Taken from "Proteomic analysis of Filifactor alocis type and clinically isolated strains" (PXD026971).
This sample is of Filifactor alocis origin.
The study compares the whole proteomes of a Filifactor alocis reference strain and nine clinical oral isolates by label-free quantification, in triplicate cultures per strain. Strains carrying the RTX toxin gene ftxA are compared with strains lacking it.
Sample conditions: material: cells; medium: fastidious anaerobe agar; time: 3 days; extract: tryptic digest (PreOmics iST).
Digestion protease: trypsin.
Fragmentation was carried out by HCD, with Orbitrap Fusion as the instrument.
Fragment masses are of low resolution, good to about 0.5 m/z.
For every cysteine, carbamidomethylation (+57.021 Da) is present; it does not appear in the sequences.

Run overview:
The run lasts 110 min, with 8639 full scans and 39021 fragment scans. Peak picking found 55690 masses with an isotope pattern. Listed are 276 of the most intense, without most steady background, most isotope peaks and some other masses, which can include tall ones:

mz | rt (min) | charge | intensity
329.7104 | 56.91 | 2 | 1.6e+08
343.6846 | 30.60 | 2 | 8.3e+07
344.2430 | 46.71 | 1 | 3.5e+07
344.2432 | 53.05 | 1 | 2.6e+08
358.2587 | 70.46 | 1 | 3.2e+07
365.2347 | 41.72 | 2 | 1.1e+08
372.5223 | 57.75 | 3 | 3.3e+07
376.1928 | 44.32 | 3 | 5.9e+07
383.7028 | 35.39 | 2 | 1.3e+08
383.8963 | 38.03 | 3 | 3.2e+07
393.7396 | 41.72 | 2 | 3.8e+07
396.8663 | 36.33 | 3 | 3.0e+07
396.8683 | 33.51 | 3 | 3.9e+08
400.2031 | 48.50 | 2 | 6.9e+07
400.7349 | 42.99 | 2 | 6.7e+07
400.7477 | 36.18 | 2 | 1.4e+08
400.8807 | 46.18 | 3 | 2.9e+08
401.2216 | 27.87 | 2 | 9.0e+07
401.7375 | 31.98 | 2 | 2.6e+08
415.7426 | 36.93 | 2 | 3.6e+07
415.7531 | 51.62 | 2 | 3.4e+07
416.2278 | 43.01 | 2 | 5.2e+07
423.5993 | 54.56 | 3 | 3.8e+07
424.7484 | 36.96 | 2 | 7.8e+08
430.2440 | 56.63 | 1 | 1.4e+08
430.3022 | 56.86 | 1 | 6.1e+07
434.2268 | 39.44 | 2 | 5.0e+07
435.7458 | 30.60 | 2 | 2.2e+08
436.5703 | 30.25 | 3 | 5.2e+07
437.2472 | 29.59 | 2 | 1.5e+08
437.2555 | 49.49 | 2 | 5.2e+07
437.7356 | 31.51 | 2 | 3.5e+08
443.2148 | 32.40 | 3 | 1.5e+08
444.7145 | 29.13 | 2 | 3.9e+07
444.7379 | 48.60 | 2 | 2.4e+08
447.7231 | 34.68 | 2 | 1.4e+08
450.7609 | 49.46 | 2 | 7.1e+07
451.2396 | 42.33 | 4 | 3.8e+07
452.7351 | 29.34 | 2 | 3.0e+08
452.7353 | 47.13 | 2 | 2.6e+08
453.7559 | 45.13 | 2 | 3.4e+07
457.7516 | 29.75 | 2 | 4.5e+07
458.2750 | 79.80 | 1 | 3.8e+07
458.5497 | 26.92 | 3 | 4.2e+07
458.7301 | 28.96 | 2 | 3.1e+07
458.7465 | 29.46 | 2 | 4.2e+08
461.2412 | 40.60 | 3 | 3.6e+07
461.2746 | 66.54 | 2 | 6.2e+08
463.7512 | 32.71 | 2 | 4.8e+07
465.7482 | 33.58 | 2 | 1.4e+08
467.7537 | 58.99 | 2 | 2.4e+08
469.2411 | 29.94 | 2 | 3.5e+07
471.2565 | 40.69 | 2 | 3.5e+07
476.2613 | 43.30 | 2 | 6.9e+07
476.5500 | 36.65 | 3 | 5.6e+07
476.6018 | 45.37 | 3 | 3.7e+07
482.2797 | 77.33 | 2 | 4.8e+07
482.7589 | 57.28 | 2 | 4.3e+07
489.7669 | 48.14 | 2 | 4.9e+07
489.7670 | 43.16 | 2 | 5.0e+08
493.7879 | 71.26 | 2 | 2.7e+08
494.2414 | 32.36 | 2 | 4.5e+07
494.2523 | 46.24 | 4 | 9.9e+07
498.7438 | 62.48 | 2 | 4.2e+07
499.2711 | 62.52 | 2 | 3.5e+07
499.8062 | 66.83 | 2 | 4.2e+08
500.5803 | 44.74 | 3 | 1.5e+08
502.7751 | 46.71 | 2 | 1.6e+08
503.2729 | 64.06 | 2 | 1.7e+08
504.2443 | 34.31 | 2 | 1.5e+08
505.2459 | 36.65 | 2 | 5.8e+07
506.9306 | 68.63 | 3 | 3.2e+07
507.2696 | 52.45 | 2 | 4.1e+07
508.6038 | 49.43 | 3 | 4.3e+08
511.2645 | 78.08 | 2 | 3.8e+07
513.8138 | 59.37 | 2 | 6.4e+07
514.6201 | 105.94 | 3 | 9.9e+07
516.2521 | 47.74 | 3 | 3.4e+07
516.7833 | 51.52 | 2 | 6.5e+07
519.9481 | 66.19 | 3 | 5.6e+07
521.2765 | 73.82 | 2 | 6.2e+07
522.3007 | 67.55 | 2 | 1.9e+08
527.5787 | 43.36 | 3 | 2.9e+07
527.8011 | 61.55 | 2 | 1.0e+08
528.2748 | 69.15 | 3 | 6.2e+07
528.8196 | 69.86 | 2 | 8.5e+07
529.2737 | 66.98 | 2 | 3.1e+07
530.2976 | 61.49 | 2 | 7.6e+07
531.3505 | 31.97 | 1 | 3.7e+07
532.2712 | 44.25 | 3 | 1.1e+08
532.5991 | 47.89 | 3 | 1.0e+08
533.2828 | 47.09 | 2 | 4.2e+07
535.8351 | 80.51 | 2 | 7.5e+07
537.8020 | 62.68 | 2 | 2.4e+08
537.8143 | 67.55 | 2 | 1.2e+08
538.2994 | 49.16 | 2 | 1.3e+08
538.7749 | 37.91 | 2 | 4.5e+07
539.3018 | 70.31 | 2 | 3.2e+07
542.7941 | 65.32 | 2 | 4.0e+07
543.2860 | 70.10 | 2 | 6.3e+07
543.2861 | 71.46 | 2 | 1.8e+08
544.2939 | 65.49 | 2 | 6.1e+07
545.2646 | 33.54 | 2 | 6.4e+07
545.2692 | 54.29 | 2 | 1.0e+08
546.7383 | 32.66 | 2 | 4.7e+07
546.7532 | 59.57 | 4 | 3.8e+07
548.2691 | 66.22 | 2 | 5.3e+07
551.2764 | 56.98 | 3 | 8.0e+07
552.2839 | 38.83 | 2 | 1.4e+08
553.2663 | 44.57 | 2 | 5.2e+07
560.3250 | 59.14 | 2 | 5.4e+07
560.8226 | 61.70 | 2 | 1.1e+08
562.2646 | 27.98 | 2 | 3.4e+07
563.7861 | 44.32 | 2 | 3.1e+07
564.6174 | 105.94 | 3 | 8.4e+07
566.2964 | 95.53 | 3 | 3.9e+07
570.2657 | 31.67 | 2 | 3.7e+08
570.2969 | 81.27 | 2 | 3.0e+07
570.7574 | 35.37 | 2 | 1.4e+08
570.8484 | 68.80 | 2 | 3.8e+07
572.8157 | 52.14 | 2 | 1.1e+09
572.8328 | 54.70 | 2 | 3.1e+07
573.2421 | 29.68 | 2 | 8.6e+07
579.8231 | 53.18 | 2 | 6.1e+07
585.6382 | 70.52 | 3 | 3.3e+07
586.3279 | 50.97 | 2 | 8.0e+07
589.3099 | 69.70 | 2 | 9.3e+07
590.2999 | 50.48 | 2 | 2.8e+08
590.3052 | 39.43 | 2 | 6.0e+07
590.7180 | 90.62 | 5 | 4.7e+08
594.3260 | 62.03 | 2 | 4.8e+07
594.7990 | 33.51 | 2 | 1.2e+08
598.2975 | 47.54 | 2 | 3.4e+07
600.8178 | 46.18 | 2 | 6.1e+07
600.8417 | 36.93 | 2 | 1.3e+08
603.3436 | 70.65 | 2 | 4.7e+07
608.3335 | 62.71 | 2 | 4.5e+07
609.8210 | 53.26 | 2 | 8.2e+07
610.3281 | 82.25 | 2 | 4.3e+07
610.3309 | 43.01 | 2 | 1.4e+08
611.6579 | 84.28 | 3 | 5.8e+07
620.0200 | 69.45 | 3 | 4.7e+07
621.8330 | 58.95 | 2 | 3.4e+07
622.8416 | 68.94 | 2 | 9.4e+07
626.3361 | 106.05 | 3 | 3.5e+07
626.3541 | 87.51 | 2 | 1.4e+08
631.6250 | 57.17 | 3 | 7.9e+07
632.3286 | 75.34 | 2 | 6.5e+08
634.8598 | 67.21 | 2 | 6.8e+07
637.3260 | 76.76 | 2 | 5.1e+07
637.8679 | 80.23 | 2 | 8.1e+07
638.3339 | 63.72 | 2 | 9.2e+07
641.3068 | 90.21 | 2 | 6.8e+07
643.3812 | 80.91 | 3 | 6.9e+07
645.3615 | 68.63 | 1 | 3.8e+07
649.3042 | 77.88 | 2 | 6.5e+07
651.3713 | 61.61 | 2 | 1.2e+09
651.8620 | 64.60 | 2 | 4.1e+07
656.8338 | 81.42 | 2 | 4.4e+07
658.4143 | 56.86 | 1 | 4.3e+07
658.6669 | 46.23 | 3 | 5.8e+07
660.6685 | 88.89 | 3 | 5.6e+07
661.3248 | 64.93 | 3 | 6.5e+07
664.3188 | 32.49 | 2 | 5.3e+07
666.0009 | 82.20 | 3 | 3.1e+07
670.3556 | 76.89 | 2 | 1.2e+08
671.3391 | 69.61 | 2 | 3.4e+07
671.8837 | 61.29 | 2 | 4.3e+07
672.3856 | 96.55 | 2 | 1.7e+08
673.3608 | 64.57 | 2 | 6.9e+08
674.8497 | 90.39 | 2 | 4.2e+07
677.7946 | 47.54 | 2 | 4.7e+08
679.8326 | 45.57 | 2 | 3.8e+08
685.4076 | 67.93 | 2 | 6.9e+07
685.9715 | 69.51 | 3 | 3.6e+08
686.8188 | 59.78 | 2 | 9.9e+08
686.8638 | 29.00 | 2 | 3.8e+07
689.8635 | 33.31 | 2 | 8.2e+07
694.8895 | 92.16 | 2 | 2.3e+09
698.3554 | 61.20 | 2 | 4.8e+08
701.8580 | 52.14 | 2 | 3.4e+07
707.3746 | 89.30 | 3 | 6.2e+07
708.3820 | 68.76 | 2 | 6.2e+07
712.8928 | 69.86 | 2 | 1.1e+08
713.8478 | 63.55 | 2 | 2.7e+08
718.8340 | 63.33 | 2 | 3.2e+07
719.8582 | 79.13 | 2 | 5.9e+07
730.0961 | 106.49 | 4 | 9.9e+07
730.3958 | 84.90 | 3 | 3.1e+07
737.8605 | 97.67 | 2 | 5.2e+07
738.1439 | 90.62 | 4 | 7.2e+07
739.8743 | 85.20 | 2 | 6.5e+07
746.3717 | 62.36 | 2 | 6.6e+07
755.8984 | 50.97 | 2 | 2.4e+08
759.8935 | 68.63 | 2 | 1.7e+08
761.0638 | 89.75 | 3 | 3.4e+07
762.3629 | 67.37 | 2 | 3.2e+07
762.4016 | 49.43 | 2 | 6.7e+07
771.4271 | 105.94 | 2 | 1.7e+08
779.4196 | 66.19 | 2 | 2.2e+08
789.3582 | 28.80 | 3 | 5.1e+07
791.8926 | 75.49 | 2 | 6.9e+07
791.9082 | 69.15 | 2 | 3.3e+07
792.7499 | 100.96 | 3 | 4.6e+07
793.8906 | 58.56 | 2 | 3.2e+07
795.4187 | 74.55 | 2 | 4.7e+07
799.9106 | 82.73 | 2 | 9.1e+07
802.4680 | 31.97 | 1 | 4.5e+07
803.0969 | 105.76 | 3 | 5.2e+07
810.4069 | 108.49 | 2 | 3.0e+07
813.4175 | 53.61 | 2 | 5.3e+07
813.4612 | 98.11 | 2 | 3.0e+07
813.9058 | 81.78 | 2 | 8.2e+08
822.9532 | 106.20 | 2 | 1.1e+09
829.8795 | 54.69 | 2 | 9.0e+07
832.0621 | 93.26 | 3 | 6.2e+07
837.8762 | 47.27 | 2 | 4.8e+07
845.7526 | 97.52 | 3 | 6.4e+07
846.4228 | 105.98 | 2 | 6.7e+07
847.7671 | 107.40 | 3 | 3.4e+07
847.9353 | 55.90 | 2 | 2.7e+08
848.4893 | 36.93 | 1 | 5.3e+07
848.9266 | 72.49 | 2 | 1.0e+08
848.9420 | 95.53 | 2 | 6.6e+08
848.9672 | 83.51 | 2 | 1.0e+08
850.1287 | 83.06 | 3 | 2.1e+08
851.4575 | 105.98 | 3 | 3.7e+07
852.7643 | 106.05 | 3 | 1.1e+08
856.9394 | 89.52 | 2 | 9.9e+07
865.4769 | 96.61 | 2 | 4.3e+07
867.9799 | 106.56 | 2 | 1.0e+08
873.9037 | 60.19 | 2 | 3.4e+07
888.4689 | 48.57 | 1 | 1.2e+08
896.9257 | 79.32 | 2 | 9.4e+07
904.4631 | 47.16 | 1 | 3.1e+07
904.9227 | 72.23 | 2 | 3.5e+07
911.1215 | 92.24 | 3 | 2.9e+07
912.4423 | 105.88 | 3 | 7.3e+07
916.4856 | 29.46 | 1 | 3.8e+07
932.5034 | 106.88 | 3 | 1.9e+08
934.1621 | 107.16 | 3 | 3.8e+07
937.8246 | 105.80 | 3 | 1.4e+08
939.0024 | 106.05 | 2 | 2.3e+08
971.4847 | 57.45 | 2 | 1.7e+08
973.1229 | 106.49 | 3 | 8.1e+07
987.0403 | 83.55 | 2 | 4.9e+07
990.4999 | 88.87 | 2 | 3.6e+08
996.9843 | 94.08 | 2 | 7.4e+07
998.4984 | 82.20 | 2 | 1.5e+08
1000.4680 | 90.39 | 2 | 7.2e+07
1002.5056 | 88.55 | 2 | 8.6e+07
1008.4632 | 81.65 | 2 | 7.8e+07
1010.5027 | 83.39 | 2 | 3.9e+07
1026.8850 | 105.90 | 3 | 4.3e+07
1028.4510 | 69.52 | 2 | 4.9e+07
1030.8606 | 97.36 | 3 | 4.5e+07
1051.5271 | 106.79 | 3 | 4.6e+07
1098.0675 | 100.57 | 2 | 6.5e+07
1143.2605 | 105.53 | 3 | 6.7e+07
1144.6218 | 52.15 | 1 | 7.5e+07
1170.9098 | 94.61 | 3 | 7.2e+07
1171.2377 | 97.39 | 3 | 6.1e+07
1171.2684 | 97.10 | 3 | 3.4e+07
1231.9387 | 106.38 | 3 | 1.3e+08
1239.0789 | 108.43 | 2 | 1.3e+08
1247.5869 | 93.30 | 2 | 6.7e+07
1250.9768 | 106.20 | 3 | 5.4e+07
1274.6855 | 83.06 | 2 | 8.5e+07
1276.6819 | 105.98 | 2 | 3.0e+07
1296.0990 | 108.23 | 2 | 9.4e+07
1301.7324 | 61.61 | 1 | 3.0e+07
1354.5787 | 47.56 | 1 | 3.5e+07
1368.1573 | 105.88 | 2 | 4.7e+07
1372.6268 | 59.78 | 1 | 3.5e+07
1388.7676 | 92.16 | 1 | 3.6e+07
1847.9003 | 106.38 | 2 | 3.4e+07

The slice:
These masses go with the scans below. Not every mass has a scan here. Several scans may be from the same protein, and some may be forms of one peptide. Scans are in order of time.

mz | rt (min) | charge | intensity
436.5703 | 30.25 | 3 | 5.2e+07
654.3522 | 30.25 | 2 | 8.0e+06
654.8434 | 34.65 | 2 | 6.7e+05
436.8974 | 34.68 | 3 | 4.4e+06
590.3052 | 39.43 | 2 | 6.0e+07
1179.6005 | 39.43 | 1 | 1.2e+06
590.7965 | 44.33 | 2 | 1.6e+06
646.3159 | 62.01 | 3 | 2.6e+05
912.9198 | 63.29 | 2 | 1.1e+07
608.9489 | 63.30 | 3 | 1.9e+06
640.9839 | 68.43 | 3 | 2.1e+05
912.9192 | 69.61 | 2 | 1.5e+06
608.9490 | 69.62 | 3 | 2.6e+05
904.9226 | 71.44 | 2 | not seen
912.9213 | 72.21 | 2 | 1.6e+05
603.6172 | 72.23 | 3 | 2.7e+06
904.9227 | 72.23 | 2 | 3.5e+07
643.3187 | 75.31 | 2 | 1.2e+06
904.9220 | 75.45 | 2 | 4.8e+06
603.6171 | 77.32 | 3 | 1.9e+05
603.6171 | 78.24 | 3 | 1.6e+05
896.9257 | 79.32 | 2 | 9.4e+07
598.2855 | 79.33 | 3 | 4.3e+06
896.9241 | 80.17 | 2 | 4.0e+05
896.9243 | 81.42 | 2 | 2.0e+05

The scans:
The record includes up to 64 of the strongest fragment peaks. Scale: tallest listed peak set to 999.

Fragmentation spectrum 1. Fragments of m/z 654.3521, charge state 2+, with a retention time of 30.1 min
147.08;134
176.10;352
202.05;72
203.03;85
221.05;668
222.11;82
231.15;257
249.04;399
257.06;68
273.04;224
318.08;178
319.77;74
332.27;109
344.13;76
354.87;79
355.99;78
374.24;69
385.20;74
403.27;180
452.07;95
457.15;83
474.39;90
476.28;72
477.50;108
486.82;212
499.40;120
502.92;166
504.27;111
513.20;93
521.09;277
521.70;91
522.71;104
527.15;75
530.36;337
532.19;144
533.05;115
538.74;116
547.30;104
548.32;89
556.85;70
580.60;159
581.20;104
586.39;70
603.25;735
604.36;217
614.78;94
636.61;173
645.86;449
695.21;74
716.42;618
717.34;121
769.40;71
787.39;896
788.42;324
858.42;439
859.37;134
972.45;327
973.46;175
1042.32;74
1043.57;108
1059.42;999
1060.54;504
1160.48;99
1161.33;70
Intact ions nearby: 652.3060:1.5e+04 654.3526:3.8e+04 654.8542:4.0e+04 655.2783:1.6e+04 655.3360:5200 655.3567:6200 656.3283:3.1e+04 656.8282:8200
Ion assignments: 147.08 is y1 +K, 332.27 is y3 +GK, 403.27 is y4 +A, 532.19 is y5 +E, 603.25 is y6 +A, 716.42 is y7 +I, 787.39 is y8 +A, 858.42 is y9 +A, 972.45 is y10 +N, 486.82 is y10(2+), 1059.42 is y11 +S, 530.36 is y11(2+), 1160.48 is y12 +T, 249.04 is b2 +FT, 521.09 is b5 +SNA, 257.06 is y2-18, 586.39 is y6-17, 769.40 is y8-18, 231.15 is b2-18, 318.08 is b3-18, 504.27 is b5-17, 221.05 is a2, 581.20 is b12(2+) or y12(2+), 604.36 is y6 isotope, 717.34 is y7 isotope, 788.42 is y8 isotope, 859.37 is y9 isotope, 973.46 is y10 isotope, 1060.54 is y11 isotope, 1161.33 is y12 isotope
Sequence: FTSNAAIAEAGKK
Confidence: very strong
Could also be: none close
Source protein: Acetylornithine aminotransferase (argD, D6GTY0)

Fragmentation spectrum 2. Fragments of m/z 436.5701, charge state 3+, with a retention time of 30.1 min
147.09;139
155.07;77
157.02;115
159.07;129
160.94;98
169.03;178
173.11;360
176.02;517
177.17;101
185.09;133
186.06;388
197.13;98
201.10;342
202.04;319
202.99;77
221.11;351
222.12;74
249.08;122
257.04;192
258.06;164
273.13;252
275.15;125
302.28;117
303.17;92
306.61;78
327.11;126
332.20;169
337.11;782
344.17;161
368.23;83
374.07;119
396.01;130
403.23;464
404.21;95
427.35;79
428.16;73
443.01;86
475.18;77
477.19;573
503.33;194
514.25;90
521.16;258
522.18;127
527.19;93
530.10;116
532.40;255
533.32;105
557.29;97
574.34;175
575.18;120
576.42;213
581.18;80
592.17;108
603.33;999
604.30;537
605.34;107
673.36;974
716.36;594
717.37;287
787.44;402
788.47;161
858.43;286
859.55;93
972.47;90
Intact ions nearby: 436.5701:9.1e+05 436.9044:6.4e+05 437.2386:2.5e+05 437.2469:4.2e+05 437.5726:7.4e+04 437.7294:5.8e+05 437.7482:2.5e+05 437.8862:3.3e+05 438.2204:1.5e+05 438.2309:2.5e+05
The same neutral mass as scan 1, at another charge and at about the same time. Recurring here: scan 1's y3, y4, y5, y6, y7, y8, y9 and y10.
Ion assignments: 147.09 is y1 +K, 275.15 is y2 +K, 332.20 is y3 +G, 403.23 is y4 +A, 532.40 is y5 +E, 603.33 is y6 +A, 302.28 is y6(2+), 716.36 is y7 +I, 787.44 is y8 +A, 858.43 is y9 +A, 972.47 is y10 +N, 249.08 is b2 +FT, 521.16 is b5 +SNA, 592.17 is b6 +A, 514.25 is y5-18, 344.17 is b7-18(2+), 221.11 is a2, 404.21 is y4 isotope, 533.32 is y5 isotope, 717.37 is y7 isotope, 788.47 is y8 isotope, 859.55 is y9 isotope
Sequence: FTSNAAIAEAGKK
Confidence: very strong
Could also be: none close
Source protein: Acetylornithine aminotransferase (argD, D6GTY0)

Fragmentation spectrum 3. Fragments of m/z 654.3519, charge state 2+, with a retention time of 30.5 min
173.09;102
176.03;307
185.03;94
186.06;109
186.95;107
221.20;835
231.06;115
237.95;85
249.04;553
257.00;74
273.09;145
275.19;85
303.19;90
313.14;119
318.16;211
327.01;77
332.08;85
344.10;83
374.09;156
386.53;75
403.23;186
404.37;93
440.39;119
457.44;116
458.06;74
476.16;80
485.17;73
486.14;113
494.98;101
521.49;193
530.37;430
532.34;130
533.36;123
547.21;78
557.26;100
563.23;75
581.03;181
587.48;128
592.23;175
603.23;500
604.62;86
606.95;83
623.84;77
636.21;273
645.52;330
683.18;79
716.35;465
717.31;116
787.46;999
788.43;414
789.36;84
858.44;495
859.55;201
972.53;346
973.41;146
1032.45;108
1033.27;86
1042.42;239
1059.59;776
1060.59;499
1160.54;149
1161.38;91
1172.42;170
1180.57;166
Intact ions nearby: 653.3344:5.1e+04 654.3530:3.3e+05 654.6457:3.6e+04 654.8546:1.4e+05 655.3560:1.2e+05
Same precursor as scan 1 and at about the same time. The peaks in common include scan 1's y6, y7, y8, y9, y10, y11, y11(2+) and y12.
Ion assignments: 275.19 is y2 +KK, 332.08 is y3 +G, 403.23 is y4 +A, 532.34 is y5 +E, 603.23 is y6 +A, 716.35 is y7 +I, 787.46 is y8 +A, 858.44 is y9 +A, 972.53 is y10 +N, 1059.59 is y11 +S, 530.37 is y11(2+), 1160.54 is y12 +T, 249.04 is b2 +FT, 592.23 is b6, 231.06 is b2-18, 318.16 is b3-18, 221.20 is a2, 645.52 is parent-18(2+), 717.31 is y7 isotope, 788.43 is y8 isotope, 859.55 is y9 isotope, 973.41 is y10 isotope, 1060.59 is y11 isotope, 1161.38 is y12 isotope
Sequence: FTSNAAIAEAGKK
Confidence: very strong
Could also be: none close
Source protein: Acetylornithine aminotransferase (argD, D6GTY0)

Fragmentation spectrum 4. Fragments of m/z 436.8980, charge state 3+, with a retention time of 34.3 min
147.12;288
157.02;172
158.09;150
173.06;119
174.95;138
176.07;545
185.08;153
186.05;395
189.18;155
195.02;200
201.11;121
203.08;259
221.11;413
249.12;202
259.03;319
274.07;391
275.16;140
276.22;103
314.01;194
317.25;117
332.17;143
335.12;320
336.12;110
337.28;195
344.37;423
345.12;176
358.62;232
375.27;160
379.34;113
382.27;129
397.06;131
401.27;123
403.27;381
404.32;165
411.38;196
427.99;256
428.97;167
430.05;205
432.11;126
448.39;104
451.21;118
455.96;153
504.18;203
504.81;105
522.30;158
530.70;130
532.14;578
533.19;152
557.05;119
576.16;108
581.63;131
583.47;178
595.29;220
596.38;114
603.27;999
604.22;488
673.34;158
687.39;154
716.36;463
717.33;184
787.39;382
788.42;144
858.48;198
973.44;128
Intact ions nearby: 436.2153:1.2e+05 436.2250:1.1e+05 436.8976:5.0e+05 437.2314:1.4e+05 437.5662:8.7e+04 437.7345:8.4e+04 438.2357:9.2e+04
Compared with scan 1, the neutral mass is about 0.98 Da heavier. Recurring here: that scan's y3, y4, y5, y6, y7, y8, y9 and y11(2+).
Ion assignments: 147.12 is y1 +K, 275.16 is y2 +K, 332.17 is y3 +G, 403.27 is y4 +A, 532.14 is y5 +E, 603.27 is y6 +A, 716.36 is y7 +I, 358.62 is y7(2+), 787.39 is y8 +A, 858.48 is y9 +A, 430.05 is y9(2+), 973.44 is y10 +N[Deamidated], 530.70 is y11(2+) +S, 249.12 is b2 +FT, 451.21 is b4 +SN[Deamidated], 504.18 is b5-18, 221.11 is a2, 581.63 is b12(2+) or y12(2+), 533.19 is y5 isotope, 604.22 is y6 isotope, 717.33 is y7 isotope, 788.42 is y8 isotope
Sequence: FTSN[Deamidated]AAIAEAGKK
Confidence: very strong
Could also be: none close
Source protein: Acetylornithine aminotransferase (argD, D6GTY0)

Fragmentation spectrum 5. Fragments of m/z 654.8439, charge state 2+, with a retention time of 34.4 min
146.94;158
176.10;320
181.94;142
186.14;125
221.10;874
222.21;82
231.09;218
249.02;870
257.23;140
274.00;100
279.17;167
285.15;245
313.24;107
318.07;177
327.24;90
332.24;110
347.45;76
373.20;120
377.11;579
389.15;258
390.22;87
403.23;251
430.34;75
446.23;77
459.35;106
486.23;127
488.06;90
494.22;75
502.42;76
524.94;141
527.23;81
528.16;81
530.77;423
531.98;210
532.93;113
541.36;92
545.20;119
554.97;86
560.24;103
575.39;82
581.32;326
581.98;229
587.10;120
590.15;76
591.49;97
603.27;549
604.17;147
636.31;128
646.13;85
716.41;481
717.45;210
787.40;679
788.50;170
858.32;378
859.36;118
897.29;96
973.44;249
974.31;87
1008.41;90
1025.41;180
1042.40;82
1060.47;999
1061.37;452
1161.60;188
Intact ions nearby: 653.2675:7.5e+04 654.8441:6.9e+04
Same neutral mass as scan 4, at another charge and at about the same time. Shared peaks include that scan's y3, y4, y6, y7, y8, y9, y10 and y11(2+).
Ion assignments: 146.94 is y1 +K, 332.24 is y3 +GK, 403.23 is y4 +A, 603.27 is y6 +AE, 716.41 is y7 +I, 787.40 is y8 +A, 858.32 is y9 +A, 973.44 is y10 +N[Deamidated], 1060.47 is y11 +S, 530.77 is y11(2+), 1161.60 is y12 +T, 581.32 is y12(2+), 249.02 is b2 +FT, 231.09 is b2-18, 318.07 is b3-18, 221.10 is a2, 494.22 is a5, 604.17 is y6 isotope, 717.45 is y7 isotope, 788.50 is y8 isotope, 859.36 is y9 isotope, 974.31 is y10 isotope, 1061.37 is y11 isotope
Sequence: FTSN[Deamidated]AAIAEAGKK
Confidence: strong
Could also be: none close
Source protein: Acetylornithine aminotransferase (argD, D6GTY0)

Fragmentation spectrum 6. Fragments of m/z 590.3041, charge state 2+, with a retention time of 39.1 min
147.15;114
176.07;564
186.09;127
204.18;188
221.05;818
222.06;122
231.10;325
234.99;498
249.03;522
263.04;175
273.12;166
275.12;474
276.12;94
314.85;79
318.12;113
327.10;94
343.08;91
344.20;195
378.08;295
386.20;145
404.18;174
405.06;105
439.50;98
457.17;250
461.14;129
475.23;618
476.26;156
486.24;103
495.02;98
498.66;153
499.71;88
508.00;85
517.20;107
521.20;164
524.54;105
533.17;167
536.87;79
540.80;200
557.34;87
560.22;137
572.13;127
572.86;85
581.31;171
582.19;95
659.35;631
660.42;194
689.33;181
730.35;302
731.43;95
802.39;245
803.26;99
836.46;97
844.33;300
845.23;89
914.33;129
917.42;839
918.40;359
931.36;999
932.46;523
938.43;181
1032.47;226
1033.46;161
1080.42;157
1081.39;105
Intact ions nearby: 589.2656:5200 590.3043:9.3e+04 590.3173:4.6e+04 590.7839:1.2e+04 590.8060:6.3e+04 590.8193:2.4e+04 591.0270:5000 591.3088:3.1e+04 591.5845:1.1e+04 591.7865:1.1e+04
Against scan 2, the neutral mass is about 128.09 Da lighter. Recurring here: that scan's b2, b5 and y1. Moved by the same mass: scan 2's y3 to 204.18 (y2 here), y4 to 275.12 (y3 here), y5 to 404.18 (y4 here), y6 to 475.23 (y5 here), y8 to 659.35 (y7 here).
Ion assignments: 147.15 is y1 +K, 204.18 is y2 +G, 275.12 is y3 +A, 404.18 is y4 +E, 475.23 is y5 +A, 659.35 is y7 +AI, 730.35 is y8 +A, 844.33 is y9 +N, 931.36 is y10 +S, 1032.47 is y11 +T, 249.03 is b2 +FT, 521.20 is b5 +SNA, 186.09 is y2-18, 231.10 is b2-18, 318.12 is b3-18, 221.05 is a2, 457.17 is y5-18 or y10-18(2+), 581.31 is parent-18(2+), 476.26 is y5 isotope, 660.42 is y7 isotope, 731.43 is y8 isotope, 845.23 is y9 isotope, 932.46 is y10 isotope
Sequence: FTSNAAIAEAGK
Confidence: very strong
Could also be: none close
Source protein: Acetylornithine aminotransferase (argD, D6GTY0)

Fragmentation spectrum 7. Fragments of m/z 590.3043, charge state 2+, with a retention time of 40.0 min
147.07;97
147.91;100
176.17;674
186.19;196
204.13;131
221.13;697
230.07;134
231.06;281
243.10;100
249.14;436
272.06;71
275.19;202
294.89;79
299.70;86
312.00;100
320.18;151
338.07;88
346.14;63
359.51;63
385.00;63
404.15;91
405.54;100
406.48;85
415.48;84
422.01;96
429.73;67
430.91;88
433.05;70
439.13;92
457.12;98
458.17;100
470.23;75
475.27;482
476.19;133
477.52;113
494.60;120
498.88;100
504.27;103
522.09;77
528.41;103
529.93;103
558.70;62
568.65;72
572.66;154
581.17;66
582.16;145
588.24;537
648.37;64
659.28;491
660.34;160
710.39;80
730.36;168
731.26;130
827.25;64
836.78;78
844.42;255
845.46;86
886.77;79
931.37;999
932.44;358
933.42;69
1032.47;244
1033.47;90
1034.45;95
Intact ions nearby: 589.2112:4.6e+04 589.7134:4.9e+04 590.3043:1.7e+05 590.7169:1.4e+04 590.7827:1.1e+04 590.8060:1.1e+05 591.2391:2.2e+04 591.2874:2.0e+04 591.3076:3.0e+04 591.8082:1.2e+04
The same precursor as scan 6. Shared peaks include that scan's y3, y4, y5, y7, y8, y9, y10 and y11.
Ion assignments: 147.07 is y1 +K, 204.13 is y2 +G, 275.19 is y3 +A, 404.15 is y4 +E, 475.27 is y5 +A, 588.24 is y6 +I, 294.89 is y6(2+), 659.28 is y7 +A, 730.36 is y8 +A, 844.42 is y9 +N, 931.37 is y10 +S, 1032.47 is y11 +T, 249.14 is b2 +FT, 186.19 is y2-18, 458.17 is y5-17, 827.25 is y9-17, 231.06 is b2-18, 433.05 is b4-17, 504.27 is b5-17, 221.13 is a2, 457.12 is y5-18 or y10-18(2+), 581.17 is parent-18(2+), 476.19 is y5 isotope, 660.34 is y7 isotope, 845.46 is y9 isotope, 932.44 is y10 isotope
Sequence: FTSNAAIAEAGK
Confidence: very strong
Could also be: none close
Source protein: Acetylornithine aminotransferase (argD, D6GTY0)

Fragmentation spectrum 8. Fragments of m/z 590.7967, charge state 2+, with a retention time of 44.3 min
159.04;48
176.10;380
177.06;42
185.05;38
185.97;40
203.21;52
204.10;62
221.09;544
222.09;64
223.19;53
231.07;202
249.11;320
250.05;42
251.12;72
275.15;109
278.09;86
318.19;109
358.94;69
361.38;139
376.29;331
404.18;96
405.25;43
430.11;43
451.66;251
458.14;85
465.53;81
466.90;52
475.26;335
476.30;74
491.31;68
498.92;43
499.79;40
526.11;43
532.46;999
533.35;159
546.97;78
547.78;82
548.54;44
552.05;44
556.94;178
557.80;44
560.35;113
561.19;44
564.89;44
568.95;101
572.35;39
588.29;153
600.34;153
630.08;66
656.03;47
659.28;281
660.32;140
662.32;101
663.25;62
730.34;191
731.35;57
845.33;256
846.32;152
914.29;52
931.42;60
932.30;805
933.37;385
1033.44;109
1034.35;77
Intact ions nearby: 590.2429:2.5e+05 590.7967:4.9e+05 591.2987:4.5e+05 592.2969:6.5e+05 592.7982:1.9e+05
Against scan 7, the neutral mass is about 0.98 Da heavier. The peaks in common include that scan's b2, y2, y3, y4, y5, y6, y7 and y8.
Ion assignments: 204.10 is y2 +GK, 275.15 is y3 +A, 404.18 is y4 +E, 475.26 is y5 +A, 588.29 is y6 +I, 659.28 is y7 +A, 730.34 is y8 +A, 845.33 is y9 +N[Deamidated], 932.30 is y10 +S, 1033.44 is y11 +T, 249.11 is b2 +FT, 185.97 is y2-18, 458.14 is y5-17, 231.07 is b2-18, 318.19 is b3-18, 221.09 is a2, 476.30 is y5 isotope, 660.32 is y7 isotope, 731.35 is y8 isotope, 846.32 is y9 isotope, 933.37 is y10 isotope
Sequence: FTSN[Deamidated]AAIAEAGK
Confidence: very strong
Could also be: none close
Source protein: Acetylornithine aminotransferase (argD, D6GTY0)

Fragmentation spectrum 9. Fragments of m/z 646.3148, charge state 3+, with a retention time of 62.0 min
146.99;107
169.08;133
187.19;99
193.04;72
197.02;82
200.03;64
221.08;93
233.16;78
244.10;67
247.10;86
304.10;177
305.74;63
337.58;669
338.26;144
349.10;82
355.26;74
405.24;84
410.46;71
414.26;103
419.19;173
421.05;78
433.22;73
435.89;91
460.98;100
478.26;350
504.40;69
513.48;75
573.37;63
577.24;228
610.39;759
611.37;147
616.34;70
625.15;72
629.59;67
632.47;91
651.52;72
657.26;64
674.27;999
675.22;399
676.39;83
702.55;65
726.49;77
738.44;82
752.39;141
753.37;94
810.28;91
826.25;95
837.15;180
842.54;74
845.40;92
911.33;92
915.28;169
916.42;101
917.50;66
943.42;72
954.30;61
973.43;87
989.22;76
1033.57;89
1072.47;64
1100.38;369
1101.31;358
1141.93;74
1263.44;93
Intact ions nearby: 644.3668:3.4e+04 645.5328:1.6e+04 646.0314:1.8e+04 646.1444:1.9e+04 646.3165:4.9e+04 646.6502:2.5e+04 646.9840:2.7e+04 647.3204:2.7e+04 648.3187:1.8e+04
Ion assignments: 421.05 is y3 +M[Oxidation]VR, 478.26 is y4 +G, 577.24 is y5 +V, 674.27 is y6 +P, 337.58 is y6(2+), 419.19 is y7(2+) +Y, 146.99 is b2(2+) +KY, 405.24 is b3 +L, 752.39 is b6 +MDT, 915.28 is b7 +Y, 1100.38 is b9 +GQ, 1263.44 is b10 +Y, 632.47 is b10(2+), 657.26 is y6-17, 954.30 is b8-18, 675.22 is y6 isotope, 916.42 is b7 isotope
Sequence: KYLMDTYGQYPVGM[Oxidation]VR
Confidence: very strong
Could also be: none close
Source protein: Acetylornithine aminotransferase (argD, D6GTY0)

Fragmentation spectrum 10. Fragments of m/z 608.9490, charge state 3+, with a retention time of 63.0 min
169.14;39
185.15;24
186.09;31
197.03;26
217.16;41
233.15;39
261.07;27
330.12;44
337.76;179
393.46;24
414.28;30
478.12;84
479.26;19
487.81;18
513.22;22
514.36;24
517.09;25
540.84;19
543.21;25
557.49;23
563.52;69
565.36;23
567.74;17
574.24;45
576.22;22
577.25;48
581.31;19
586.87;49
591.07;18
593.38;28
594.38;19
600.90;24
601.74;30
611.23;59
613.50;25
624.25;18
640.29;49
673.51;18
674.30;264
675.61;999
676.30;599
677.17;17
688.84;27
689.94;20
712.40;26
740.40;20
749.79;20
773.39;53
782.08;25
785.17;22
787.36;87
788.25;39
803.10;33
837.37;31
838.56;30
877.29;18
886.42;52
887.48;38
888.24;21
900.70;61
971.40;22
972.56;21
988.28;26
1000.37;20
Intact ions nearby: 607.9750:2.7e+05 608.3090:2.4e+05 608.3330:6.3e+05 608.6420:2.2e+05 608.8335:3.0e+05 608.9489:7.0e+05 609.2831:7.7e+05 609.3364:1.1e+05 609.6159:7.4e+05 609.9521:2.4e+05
Relative to scan 9, this peptide measures about 112.10 Da lighter. Recurring here: scan 9's y4, y5, y6 and y6(2+). Moved by the same mass, divided by the ion's charge: that scan's b6 to 640.29 (b5 here), b9 to 988.28 (b8 here), b10(2+) to 576.22 (b9(2+) here).
Ion assignments: 478.12 is y4, 577.25 is y5 +V, 674.30 is y6 +P, 337.76 is y6(2+), 837.37 is y7 +Y, 593.38 is y10(2+) +YGQ, 640.29 is b5, 988.28 is b8 +YGQ, 576.22 is b9(2+) +Y, 479.26 is y4 isotope
Sequence: YLM[Oxidation]DTYGQYPVGM[Oxidation]VR
Confidence: strong
Could also be: none close
Source protein: Acetylornithine aminotransferase (argD, D6GTY0)

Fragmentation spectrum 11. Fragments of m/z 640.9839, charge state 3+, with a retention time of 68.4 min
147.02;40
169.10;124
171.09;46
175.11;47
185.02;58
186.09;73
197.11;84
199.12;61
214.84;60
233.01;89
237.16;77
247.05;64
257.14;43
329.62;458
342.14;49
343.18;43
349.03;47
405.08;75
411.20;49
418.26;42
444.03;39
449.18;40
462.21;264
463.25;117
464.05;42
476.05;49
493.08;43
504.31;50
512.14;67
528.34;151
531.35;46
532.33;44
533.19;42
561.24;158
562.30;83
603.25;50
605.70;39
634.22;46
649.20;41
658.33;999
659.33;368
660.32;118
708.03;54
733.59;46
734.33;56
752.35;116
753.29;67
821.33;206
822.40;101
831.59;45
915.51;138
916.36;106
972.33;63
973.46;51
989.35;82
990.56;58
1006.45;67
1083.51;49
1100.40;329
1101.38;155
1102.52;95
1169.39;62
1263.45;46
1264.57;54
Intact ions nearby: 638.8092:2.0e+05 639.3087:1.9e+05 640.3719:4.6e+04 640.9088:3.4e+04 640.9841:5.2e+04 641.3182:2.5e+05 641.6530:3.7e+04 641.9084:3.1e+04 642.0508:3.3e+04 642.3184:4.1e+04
Against scan 9, the neutral mass is about 15.99 Da lighter. Recurring here: scan 9's b6, b7, b9 and b10. Moved by the same mass, divided by the ion's charge: scan 9's y4 to 462.21, y5 to 561.24, y6 to 658.33, y6(2+) to 329.62, y7(2+) to 411.20.
Ion assignments: 175.11 is y1 +R, 462.21 is y4 +GMV, 561.24 is y5 +V, 658.33 is y6 +P, 329.62 is y6(2+), 821.33 is y7 +Y, 411.20 is y7(2+), 1006.45 is y9 +GQ, 1169.39 is y10 +Y, 752.35 is b6, 915.51 is b7 +Y, 972.33 is b8 +G, 1100.40 is b9 +Q, 1263.45 is b10 +Y, 257.14 is y2-17, 989.35 is y9-17, 634.22 is b5-17, 734.33 is b6-18, 659.33 is y6 isotope, 753.29 is b6 isotope, 822.40 is y7 isotope, 1101.38 is b9 isotope
Sequence: KYLMDTYGQYPVGMVR
Confidence: very strong
Could also be: none close
Source protein: Acetylornithine aminotransferase (argD, D6GTY0)

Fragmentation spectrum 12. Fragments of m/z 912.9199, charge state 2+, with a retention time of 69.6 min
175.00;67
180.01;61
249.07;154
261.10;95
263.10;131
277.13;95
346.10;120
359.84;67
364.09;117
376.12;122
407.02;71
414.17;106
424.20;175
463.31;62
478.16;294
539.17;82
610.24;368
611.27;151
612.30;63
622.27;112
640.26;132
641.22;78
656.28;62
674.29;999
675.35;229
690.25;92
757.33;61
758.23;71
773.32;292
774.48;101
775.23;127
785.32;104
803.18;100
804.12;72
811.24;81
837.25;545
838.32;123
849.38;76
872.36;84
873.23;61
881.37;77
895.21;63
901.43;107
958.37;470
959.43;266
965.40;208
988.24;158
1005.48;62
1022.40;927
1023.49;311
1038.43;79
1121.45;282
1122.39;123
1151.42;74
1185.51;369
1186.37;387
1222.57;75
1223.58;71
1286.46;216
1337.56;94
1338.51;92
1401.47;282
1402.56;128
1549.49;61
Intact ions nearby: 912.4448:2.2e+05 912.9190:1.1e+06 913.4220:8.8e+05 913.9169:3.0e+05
Same neutral mass as scan 10, in a different charge state, but 7 min later. Shared peaks include scan 10's b5, b8, y4, y6 and y7.
Ion assignments: 175.00 is y1 +R, 478.16 is y4 +GM[Oxidation]V, 674.29 is y6 +PV, 837.25 is y7 +Y, 965.40 is y8 +Q, 1022.40 is y9 +G, 1185.51 is y10 +Y, 1286.46 is y11 +T, 1401.47 is y12 +D, 277.13 is b2 +YL, 424.20 is b3 +M[Oxidation], 539.17 is b4 +D, 640.26 is b5 +T, 803.18 is b6 +Y, 988.24 is b8 +GQ, 1151.42 is b9 +Y, 656.28 is y6-18, 1005.48 is y9-17, 407.02 is b3-17, 622.27 is b5-18, 785.32 is b6-18, 249.07 is a2, 775.23 is a6, 675.35 is y6 isotope, 838.32 is y7 isotope, 1023.49 is y9 isotope, 1402.56 is y12 isotope
Sequence: YLM[Oxidation]DTYGQYPVGM[Oxidation]VR
Confidence: very strong
Could also be: none close
Source protein: Acetylornithine aminotransferase (argD, D6GTY0)

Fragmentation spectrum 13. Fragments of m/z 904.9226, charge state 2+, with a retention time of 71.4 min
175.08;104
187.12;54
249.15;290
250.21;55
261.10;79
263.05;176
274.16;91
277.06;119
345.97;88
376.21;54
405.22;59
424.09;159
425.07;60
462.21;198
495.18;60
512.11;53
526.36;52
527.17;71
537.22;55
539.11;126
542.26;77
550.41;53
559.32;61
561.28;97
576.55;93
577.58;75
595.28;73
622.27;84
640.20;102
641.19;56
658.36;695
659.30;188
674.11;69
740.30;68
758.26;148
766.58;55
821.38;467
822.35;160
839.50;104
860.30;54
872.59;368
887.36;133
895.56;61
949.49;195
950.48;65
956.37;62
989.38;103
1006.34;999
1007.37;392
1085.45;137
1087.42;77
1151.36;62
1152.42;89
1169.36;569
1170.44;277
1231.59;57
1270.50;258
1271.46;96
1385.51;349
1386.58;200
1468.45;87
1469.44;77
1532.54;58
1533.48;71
Relative to scan 10, the neutral mass is about 15.99 Da lighter. Recurring here: scan 10's b5. Shifted by that mass: scan 10's y4 to 462.21, y5 to 561.28, y6 to 658.36, y7 to 821.38.
Ion assignments: 175.08 is y1 +R, 274.16 is y2 +V, 405.22 is y3 +M, 462.21 is y4 +G, 561.28 is y5 +V, 658.36 is y6 +P, 821.38 is y7 +Y, 949.49 is y8 +Q, 1006.34 is y9 +G, 1169.36 is y10 +Y, 1270.50 is y11 +T, 1385.51 is y12 +D, 1532.54 is y13 +M[Oxidation], 277.06 is b2 +YL, 424.09 is b3 +M[Oxidation], 539.11 is b4 +D, 640.20 is b5 +T, 860.30 is b7 +YG, 1151.36 is b9 +QY, 989.38 is y9-17, 1152.42 is y10-17, 622.27 is b5-18, 249.15 is a2, 425.07 is b3 isotope, 659.30 is y6 isotope, 822.35 is y7 isotope, 950.48 is y8 isotope, 1007.37 is y9 isotope, 1170.44 is y10 isotope, 1271.46 is y11 isotope, 1386.58 is y12 isotope
Sequence: YLM[Oxidation]DTYGQYPVGMVR
Confidence: very strong
Could also be: none close
Source protein: Acetylornithine aminotransferase (argD, D6GTY0)

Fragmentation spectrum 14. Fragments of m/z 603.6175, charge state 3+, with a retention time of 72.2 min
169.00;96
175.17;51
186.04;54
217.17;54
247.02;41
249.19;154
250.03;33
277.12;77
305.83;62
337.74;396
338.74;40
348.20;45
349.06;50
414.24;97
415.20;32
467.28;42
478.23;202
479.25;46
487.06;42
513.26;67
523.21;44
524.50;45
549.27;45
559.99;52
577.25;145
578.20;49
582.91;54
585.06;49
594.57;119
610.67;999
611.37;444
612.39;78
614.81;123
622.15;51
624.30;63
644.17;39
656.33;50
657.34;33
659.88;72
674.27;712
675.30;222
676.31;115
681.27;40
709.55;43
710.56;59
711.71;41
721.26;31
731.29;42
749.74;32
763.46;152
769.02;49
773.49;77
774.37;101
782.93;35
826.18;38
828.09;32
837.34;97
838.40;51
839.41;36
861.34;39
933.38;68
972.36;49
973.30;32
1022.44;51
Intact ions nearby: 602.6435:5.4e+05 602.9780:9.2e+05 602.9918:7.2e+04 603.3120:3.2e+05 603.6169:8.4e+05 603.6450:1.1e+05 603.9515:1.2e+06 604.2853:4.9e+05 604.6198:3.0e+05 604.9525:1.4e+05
Relative to scan 10, the neutral mass is about 15.99 Da lighter. Recurring here: scan 10's y4, y5, y6, y6(2+) and y7. Moved by the same mass: scan 10's b5 to 624.30, b8 to 972.36.
Ion assignments: 175.17 is y1 +R, 478.23 is y4 +GM[Oxidation]V, 577.25 is y5 +V, 674.27 is y6 +P, 337.74 is y6(2+), 837.34 is y7 +Y, 1022.44 is y9 +GQ, 277.12 is b2 +YL, 523.21 is b4 +MD, 624.30 is b5 +T, 972.36 is b8 +YGQ, 656.33 is y6-18, 249.19 is a2, 479.25 is y4 isotope, 578.20 is y5 isotope, 675.30 is y6 isotope, 838.40 is y7 isotope, 973.30 is b8 isotope
Sequence: YLMDTYGQYPVGM[Oxidation]VR
Confidence: very strong
Could also be: none close
Source protein: Acetylornithine aminotransferase (argD, D6GTY0)

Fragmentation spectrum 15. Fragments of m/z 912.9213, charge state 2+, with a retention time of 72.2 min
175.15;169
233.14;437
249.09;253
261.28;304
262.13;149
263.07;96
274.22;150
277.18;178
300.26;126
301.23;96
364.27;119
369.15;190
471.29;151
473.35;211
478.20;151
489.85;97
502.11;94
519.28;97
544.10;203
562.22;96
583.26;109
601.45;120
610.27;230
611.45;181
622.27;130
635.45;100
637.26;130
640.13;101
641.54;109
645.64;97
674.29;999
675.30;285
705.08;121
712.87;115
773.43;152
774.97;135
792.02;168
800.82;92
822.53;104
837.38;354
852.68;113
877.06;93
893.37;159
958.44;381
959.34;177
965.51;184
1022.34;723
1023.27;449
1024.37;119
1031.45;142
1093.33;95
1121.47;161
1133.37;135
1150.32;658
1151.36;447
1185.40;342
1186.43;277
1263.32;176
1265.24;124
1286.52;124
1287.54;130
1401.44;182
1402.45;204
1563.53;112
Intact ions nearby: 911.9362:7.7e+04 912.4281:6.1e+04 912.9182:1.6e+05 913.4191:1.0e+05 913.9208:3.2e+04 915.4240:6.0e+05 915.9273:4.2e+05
Same precursor as scan 12, but 3 min later. The peaks in common include scan 12's y4, y6, y7, y8, y9, y10, y11 and y12.
Ion assignments: 175.15 is y1 +R, 274.22 is y2 +V, 478.20 is y4 +GM[Oxidation], 674.29 is y6 +PV, 837.38 is y7 +Y, 965.51 is y8 +Q, 1022.34 is y9 +G, 1185.40 is y10 +Y, 1286.52 is y11 +T, 1401.44 is y12 +D, 774.97 is y13(2+) +M[Oxidation], 277.18 is b2 +YL, 640.13 is b5 +M[Oxidation]DT, 622.27 is b5-18, 1133.37 is b9-18, 249.09 is a2, 675.30 is y6 isotope, 1023.27 is y9 isotope, 1186.43 is y10 isotope
Sequence: YLM[Oxidation]DTYGQYPVGM[Oxidation]VR
Confidence: very strong
Could also be: none close
Source protein: Acetylornithine aminotransferase (argD, D6GTY0)

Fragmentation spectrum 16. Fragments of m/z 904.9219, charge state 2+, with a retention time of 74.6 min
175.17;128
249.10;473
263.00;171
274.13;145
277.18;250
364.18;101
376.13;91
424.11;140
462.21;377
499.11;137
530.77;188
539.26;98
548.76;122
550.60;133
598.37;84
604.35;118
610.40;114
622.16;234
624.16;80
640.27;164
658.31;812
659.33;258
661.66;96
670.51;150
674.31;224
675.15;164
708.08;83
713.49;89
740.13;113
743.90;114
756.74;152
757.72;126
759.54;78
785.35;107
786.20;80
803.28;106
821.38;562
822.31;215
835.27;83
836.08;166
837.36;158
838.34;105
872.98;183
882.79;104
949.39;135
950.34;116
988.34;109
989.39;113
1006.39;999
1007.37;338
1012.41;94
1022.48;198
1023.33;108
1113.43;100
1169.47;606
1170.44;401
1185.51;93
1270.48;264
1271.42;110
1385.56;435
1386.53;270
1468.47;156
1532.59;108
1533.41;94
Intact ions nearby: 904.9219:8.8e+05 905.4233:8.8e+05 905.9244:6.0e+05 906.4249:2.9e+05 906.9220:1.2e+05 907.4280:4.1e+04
The same precursor as scan 13, but 3 min later. Shared peaks include scan 13's y6, y7, y8, y9, y10, y11, y12 and y13.
Ion assignments: 175.17 is y1 +R, 274.13 is y2 +V, 462.21 is y4 +GM, 658.31 is y6 +PV, 821.38 is y7 +Y, 949.39 is y8 +Q, 1006.39 is y9 +G, 1169.47 is y10 +Y, 1270.48 is y11 +T, 1385.56 is y12 +D, 1532.59 is y13 +M[Oxidation], 277.18 is b2 +YL, 424.11 is b3 +M[Oxidation], 539.26 is b4 +D, 640.27 is b5 +T, 803.28 is b6 +Y, 988.34 is b8 +GQ, 989.39 is y9-17, 622.16 is b5-18, 785.35 is b6-18, 249.10 is a2, 659.33 is y6 isotope, 822.31 is y7 isotope, 1007.37 is y9 isotope, 1170.44 is y10 isotope, 1271.42 is y11 isotope, 1533.41 is y13 isotope
Sequence: YLM[Oxidation]DTYGQYPVGMVR
Confidence: very strong
Could also be: none close
Source protein: Acetylornithine aminotransferase (argD, D6GTY0)

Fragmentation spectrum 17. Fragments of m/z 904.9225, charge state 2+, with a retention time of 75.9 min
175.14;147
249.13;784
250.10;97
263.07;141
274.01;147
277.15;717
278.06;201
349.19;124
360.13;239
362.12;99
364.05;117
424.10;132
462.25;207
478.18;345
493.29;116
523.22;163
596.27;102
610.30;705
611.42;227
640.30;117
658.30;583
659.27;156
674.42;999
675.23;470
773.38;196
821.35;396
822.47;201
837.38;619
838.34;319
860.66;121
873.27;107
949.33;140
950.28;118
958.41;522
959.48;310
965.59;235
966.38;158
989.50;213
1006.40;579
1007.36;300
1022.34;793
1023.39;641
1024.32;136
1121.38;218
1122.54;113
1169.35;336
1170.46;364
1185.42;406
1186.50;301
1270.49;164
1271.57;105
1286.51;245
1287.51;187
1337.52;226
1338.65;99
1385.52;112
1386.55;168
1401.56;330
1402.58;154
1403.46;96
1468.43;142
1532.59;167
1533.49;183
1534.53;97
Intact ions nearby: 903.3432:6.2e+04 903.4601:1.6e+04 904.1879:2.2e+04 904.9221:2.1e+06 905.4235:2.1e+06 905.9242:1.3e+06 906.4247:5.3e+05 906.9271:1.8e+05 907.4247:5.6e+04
Same precursor as scan 13, but 4 min later. The peaks in common include that scan's y6, y7, y8, y9, y10, y11, y12 and y13.
Ion assignments: 175.14 is y1 +R, 274.01 is y2 +V, 462.25 is y4 +GM, 658.30 is y6 +PV, 821.35 is y7 +Y, 949.33 is y8 +Q, 1006.40 is y9 +G, 1169.35 is y10 +Y, 1270.49 is y11 +T, 1385.52 is y12 +D, 1532.59 is y13 +M[Oxidation], 277.15 is b2 +YL, 424.10 is b3 +M[Oxidation], 989.50 is y9-17, 1386.55 is b12-18, 249.13 is a2, 640.30 is b5 or y6-18, 659.27 is y6 isotope, 822.47 is y7 isotope, 1007.36 is y9 isotope, 1271.57 is y11 isotope, 1533.49 is y13 isotope
Sequence: YLM[Oxidation]DTYGQYPVGMVR
Confidence: moderate
Could also be: YLMDTYGQYPVGM[Oxidation]VR (very weak)
The fragments leave the site open.
Source protein: Acetylornithine aminotransferase (argD, D6GTY0)

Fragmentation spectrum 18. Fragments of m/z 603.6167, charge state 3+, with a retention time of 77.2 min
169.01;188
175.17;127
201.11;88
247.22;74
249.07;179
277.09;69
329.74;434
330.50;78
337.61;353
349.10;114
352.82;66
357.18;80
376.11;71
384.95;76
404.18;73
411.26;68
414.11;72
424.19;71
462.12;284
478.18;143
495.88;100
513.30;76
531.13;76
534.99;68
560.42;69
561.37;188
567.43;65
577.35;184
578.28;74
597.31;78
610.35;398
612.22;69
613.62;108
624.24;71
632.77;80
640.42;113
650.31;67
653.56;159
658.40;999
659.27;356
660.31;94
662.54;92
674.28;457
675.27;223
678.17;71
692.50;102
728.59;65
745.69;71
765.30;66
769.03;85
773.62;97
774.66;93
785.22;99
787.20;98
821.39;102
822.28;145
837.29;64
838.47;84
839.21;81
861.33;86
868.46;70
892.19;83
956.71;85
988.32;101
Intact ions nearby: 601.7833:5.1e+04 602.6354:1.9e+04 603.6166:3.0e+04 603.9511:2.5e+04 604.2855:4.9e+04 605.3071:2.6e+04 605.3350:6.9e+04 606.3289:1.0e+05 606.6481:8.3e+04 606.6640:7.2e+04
Same neutral mass as scan 16, in a different charge state, but 3 min later. Recurring here: scan 16's b2, b3, b8, y1, y4, y6 and y7.
Ion assignments: 175.17 is y1 +R, 462.12 is y4 +GMV, 561.37 is y5 +V, 658.40 is y6 +P, 329.74 is y6(2+), 821.39 is y7 +Y, 411.26 is y7(2+), 277.09 is b2 +YL, 424.19 is b3 +M[Oxidation], 988.32 is b8, 674.28 is b11(2+) +YPV, 567.43 is b9-18(2+), 249.07 is a2, 640.42 is b5 or y6-18, 659.27 is y6 isotope
Sequence: YLM[Oxidation]DTYGQYPVGMVR
Confidence: very strong
Could also be: none close
Source protein: Acetylornithine aminotransferase (argD, D6GTY0)

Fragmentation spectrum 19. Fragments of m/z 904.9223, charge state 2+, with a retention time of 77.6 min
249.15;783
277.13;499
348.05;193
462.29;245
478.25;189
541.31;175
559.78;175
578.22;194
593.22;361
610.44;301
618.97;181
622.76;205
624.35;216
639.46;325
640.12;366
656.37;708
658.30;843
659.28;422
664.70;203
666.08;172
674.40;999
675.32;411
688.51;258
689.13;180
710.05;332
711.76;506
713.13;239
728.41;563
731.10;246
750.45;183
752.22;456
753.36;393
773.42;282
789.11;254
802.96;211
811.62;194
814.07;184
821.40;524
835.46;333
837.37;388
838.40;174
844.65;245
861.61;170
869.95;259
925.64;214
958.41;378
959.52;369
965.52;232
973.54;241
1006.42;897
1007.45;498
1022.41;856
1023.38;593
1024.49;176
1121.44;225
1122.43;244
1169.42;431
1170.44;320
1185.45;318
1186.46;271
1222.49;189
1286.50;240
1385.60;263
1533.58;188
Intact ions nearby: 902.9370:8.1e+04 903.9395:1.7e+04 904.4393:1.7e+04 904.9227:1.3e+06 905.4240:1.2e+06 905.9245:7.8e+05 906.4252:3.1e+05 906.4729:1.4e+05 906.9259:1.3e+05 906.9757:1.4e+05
Same neutral mass as scan 14, at another charge, but 5 min later. Shared peaks include scan 14's b2, b5, y4, y6, y7 and y9.
Ion assignments: 478.25 is y4, 674.40 is y6 +PV, 837.37 is y7 +Y, 965.52 is y8 +Q, 1022.41 is y9 +G, 1185.45 is y10 +Y, 593.22 is y10(2+), 1286.50 is y11 +T, 277.13 is b2 +YL, 624.35 is b5 +MDT, 656.37 is y6-18, 249.15 is a2, 675.32 is y6 isotope, 838.40 is y7 isotope, 1023.38 is y9 isotope, 1186.46 is y10 isotope
Sequence: YLMDTYGQYPVGM[Oxidation]VR
Confidence: strong
Could also be: none close
Source protein: Acetylornithine aminotransferase (argD, D6GTY0)

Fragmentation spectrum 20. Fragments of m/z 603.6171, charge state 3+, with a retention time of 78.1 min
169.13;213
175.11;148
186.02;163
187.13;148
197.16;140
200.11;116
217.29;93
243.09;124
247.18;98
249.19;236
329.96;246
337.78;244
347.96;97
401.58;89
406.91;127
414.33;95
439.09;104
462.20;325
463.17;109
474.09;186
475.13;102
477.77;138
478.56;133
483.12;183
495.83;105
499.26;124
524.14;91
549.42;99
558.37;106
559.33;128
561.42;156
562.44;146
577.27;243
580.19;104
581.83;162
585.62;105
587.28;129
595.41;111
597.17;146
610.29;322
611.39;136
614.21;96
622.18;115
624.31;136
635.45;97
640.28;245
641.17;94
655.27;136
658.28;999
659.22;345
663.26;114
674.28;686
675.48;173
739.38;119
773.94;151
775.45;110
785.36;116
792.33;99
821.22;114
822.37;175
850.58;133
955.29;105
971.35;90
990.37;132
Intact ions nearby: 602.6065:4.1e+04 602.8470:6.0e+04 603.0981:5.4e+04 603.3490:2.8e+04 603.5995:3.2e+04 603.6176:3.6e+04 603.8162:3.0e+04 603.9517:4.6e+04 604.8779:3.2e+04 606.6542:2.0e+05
Same neutral mass as scan 16, at another charge, but 4 min later. Recurring here: that scan's b5, y1, y4 and y6.
Ion assignments: 175.11 is y1 +R, 462.20 is y4 +GMV, 561.42 is y5 +V, 658.28 is y6 +P, 640.28 is b5, 674.28 is b11(2+), 785.36 is b6-18, 249.19 is a2, 463.17 is y4 isotope, 641.17 is b5 isotope, 659.22 is y6 isotope
Sequence: YLM[Oxidation]DTYGQYPVGMVR
Confidence: very strong
Could also be: none close
Source protein: Acetylornithine aminotransferase (argD, D6GTY0)

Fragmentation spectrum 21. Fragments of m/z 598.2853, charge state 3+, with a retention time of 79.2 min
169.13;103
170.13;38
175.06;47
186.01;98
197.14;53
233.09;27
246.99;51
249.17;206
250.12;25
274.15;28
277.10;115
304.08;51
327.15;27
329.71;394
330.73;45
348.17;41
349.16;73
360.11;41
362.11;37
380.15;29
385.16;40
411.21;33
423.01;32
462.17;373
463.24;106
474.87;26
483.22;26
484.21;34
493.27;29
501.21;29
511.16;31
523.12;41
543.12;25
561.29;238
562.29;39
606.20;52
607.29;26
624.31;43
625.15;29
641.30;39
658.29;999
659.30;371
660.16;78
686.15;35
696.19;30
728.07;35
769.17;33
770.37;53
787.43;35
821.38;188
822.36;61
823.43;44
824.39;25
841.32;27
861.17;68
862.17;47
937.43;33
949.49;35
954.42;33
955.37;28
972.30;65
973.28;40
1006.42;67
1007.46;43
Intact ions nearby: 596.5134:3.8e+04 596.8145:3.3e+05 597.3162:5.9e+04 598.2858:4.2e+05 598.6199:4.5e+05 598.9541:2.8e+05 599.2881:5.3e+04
Against scan 18, this peptide measures about 15.99 Da lighter. Shared peaks include scan 18's b2, y1, y4, y5, y6, y6(2+), y7 and y7(2+). Shifted by that mass: scan 18's b8 to 972.30.
Ion assignments: 175.06 is y1 +R, 274.15 is y2 +V, 462.17 is y4 +GM, 561.29 is y5 +V, 658.29 is y6 +P, 329.71 is y6(2+), 821.38 is y7 +Y, 411.21 is y7(2+), 949.49 is y8 +Q, 1006.42 is y9 +G, 277.10 is b2 +YL, 523.12 is b4 +MD, 624.31 is b5 +T, 972.30 is b8 +YGQ, 641.30 is y6-17, 606.20 is b5-18, 249.17 is a2, 380.15 is a3, 463.24 is y4 isotope, 562.29 is y5 isotope, 607.29 is b5-18 isotope, 659.30 is y6 isotope, 822.36 is y7 isotope, 973.28 is b8 isotope, 1007.46 is y9 isotope
Sequence: YLMDTYGQYPVGMVR
Confidence: very strong
Could also be: none close
Source protein: Acetylornithine aminotransferase (argD, D6GTY0)

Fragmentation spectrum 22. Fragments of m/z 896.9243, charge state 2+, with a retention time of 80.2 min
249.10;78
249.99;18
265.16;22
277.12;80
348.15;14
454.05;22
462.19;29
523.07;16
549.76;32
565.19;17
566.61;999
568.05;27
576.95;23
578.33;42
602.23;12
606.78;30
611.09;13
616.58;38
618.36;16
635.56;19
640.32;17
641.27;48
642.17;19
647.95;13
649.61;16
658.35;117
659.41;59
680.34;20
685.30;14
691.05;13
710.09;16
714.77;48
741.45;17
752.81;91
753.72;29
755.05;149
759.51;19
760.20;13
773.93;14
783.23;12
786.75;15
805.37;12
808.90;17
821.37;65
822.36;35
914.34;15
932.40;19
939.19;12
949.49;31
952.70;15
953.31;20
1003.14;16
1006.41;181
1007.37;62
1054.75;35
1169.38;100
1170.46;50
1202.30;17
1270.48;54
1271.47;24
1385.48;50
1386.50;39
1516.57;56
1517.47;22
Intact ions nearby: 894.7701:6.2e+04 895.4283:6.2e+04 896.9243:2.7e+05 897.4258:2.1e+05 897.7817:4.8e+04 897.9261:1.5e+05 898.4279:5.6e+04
Same neutral mass as scan 21, at another charge. Shared peaks include that scan's b2, y4, y6, y7, y8 and y9.
Ion assignments: 462.19 is y4, 658.35 is y6 +PV, 821.37 is y7 +Y, 949.49 is y8 +Q, 1006.41 is y9 +G, 1169.38 is y10 +Y, 1270.48 is y11 +T, 1385.48 is y12 +D, 1516.57 is y13 +M, 277.12 is b2 +YL, 641.27 is y6-17, 249.10 is a2, 642.17 is y6-17 isotope, 659.41 is y6 isotope, 822.36 is y7 isotope, 1007.37 is y9 isotope, 1170.46 is y10 isotope, 1271.47 is y11 isotope, 1386.50 is y12 isotope, 1517.47 is y13 isotope
Sequence: YLMDTYGQYPVGMVR
Confidence: very strong
Could also be: none close
Source protein: Acetylornithine aminotransferase (argD, D6GTY0)

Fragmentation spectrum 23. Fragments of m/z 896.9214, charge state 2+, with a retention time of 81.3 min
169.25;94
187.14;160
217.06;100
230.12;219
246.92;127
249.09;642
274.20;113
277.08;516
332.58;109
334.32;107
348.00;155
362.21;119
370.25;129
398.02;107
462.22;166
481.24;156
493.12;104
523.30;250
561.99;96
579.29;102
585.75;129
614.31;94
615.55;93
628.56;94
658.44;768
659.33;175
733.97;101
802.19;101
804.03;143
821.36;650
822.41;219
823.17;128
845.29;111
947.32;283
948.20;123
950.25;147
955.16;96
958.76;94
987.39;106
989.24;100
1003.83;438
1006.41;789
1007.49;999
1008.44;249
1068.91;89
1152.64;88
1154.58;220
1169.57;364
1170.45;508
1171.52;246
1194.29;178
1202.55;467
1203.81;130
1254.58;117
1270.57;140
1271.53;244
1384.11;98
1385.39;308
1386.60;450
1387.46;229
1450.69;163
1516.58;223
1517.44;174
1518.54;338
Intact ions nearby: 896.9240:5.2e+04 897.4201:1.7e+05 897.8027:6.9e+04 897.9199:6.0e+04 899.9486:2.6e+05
The same precursor as scan 22. The peaks in common include that scan's y4, y6, y7, y9, y10, y11, y12 and y13.
Ion assignments: 274.20 is y2 +VR, 462.22 is y4 +GM, 658.44 is y6 +PV, 821.36 is y7 +Y, 1006.41 is y9 +GQ, 1169.57 is y10 +Y, 1270.57 is y11 +T, 1385.39 is y12 +D, 1516.58 is y13 +M, 277.08 is b2 +YL, 523.30 is b4 +MD, 249.09 is a2, 659.33 is y6 isotope, 822.41 is y7 isotope, 1517.44 is y13 isotope
Sequence: YLMDTYGQYPVGMVR
Confidence: very strong
Could also be: none close
Source protein: Acetylornithine aminotransferase (argD, D6GTY0)

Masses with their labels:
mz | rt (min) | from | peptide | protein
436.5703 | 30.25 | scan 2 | FTSNAAIAEAGKK | argD
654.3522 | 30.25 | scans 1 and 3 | FTSNAAIAEAGKK | argD
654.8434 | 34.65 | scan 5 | FTSN[Deamidated]AAIAEAGKK | argD
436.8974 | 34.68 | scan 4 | FTSN[Deamidated]AAIAEAGKK | argD
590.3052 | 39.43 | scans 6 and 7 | FTSNAAIAEAGK | argD
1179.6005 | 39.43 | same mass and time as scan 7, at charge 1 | FTSNAAIAEAGK | argD
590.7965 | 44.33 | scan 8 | FTSN[Deamidated]AAIAEAGK | argD
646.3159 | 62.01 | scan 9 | KYLMDTYGQYPVGM[Oxidation]VR | argD
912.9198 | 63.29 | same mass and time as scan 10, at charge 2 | YLM[Oxidation]DTYGQYPVGM[Oxidation]VR | argD
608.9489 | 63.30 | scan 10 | YLM[Oxidation]DTYGQYPVGM[Oxidation]VR | argD
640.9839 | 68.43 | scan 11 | KYLMDTYGQYPVGMVR | argD
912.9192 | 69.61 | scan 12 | YLM[Oxidation]DTYGQYPVGM[Oxidation]VR | argD
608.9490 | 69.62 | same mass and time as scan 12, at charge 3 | YLM[Oxidation]DTYGQYPVGM[Oxidation]VR | argD
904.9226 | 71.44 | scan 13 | YLM[Oxidation]DTYGQYPVGMVR | argD
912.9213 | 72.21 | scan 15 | YLM[Oxidation]DTYGQYPVGM[Oxidation]VR | argD
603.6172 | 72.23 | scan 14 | YLMDTYGQYPVGM[Oxidation]VR | argD
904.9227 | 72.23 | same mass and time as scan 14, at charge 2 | YLMDTYGQYPVGM[Oxidation]VR | argD
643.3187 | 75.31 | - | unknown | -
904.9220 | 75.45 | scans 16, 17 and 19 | YLM[Oxidation]DTYGQYPVGMVR | argD
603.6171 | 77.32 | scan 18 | YLM[Oxidation]DTYGQYPVGMVR | argD
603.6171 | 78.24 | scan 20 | YLM[Oxidation]DTYGQYPVGMVR | argD
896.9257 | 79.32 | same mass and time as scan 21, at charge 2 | YLMDTYGQYPVGMVR | argD
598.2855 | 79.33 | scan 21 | YLMDTYGQYPVGMVR | argD
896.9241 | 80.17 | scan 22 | YLMDTYGQYPVGMVR | argD
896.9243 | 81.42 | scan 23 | YLMDTYGQYPVGMVR | argD

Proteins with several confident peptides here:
- Scans 1, 2, 3, 4, 5, 6, 7, 8, 9, 10, 11, 12, 13, 14, 15, 16, 17, 18, 19, 20, 21, 22 and 23: 4 peptides of Acetylornithine aminotransferase (argD, D6GTY0). These scans cover residues 5-32 of its 404 residues.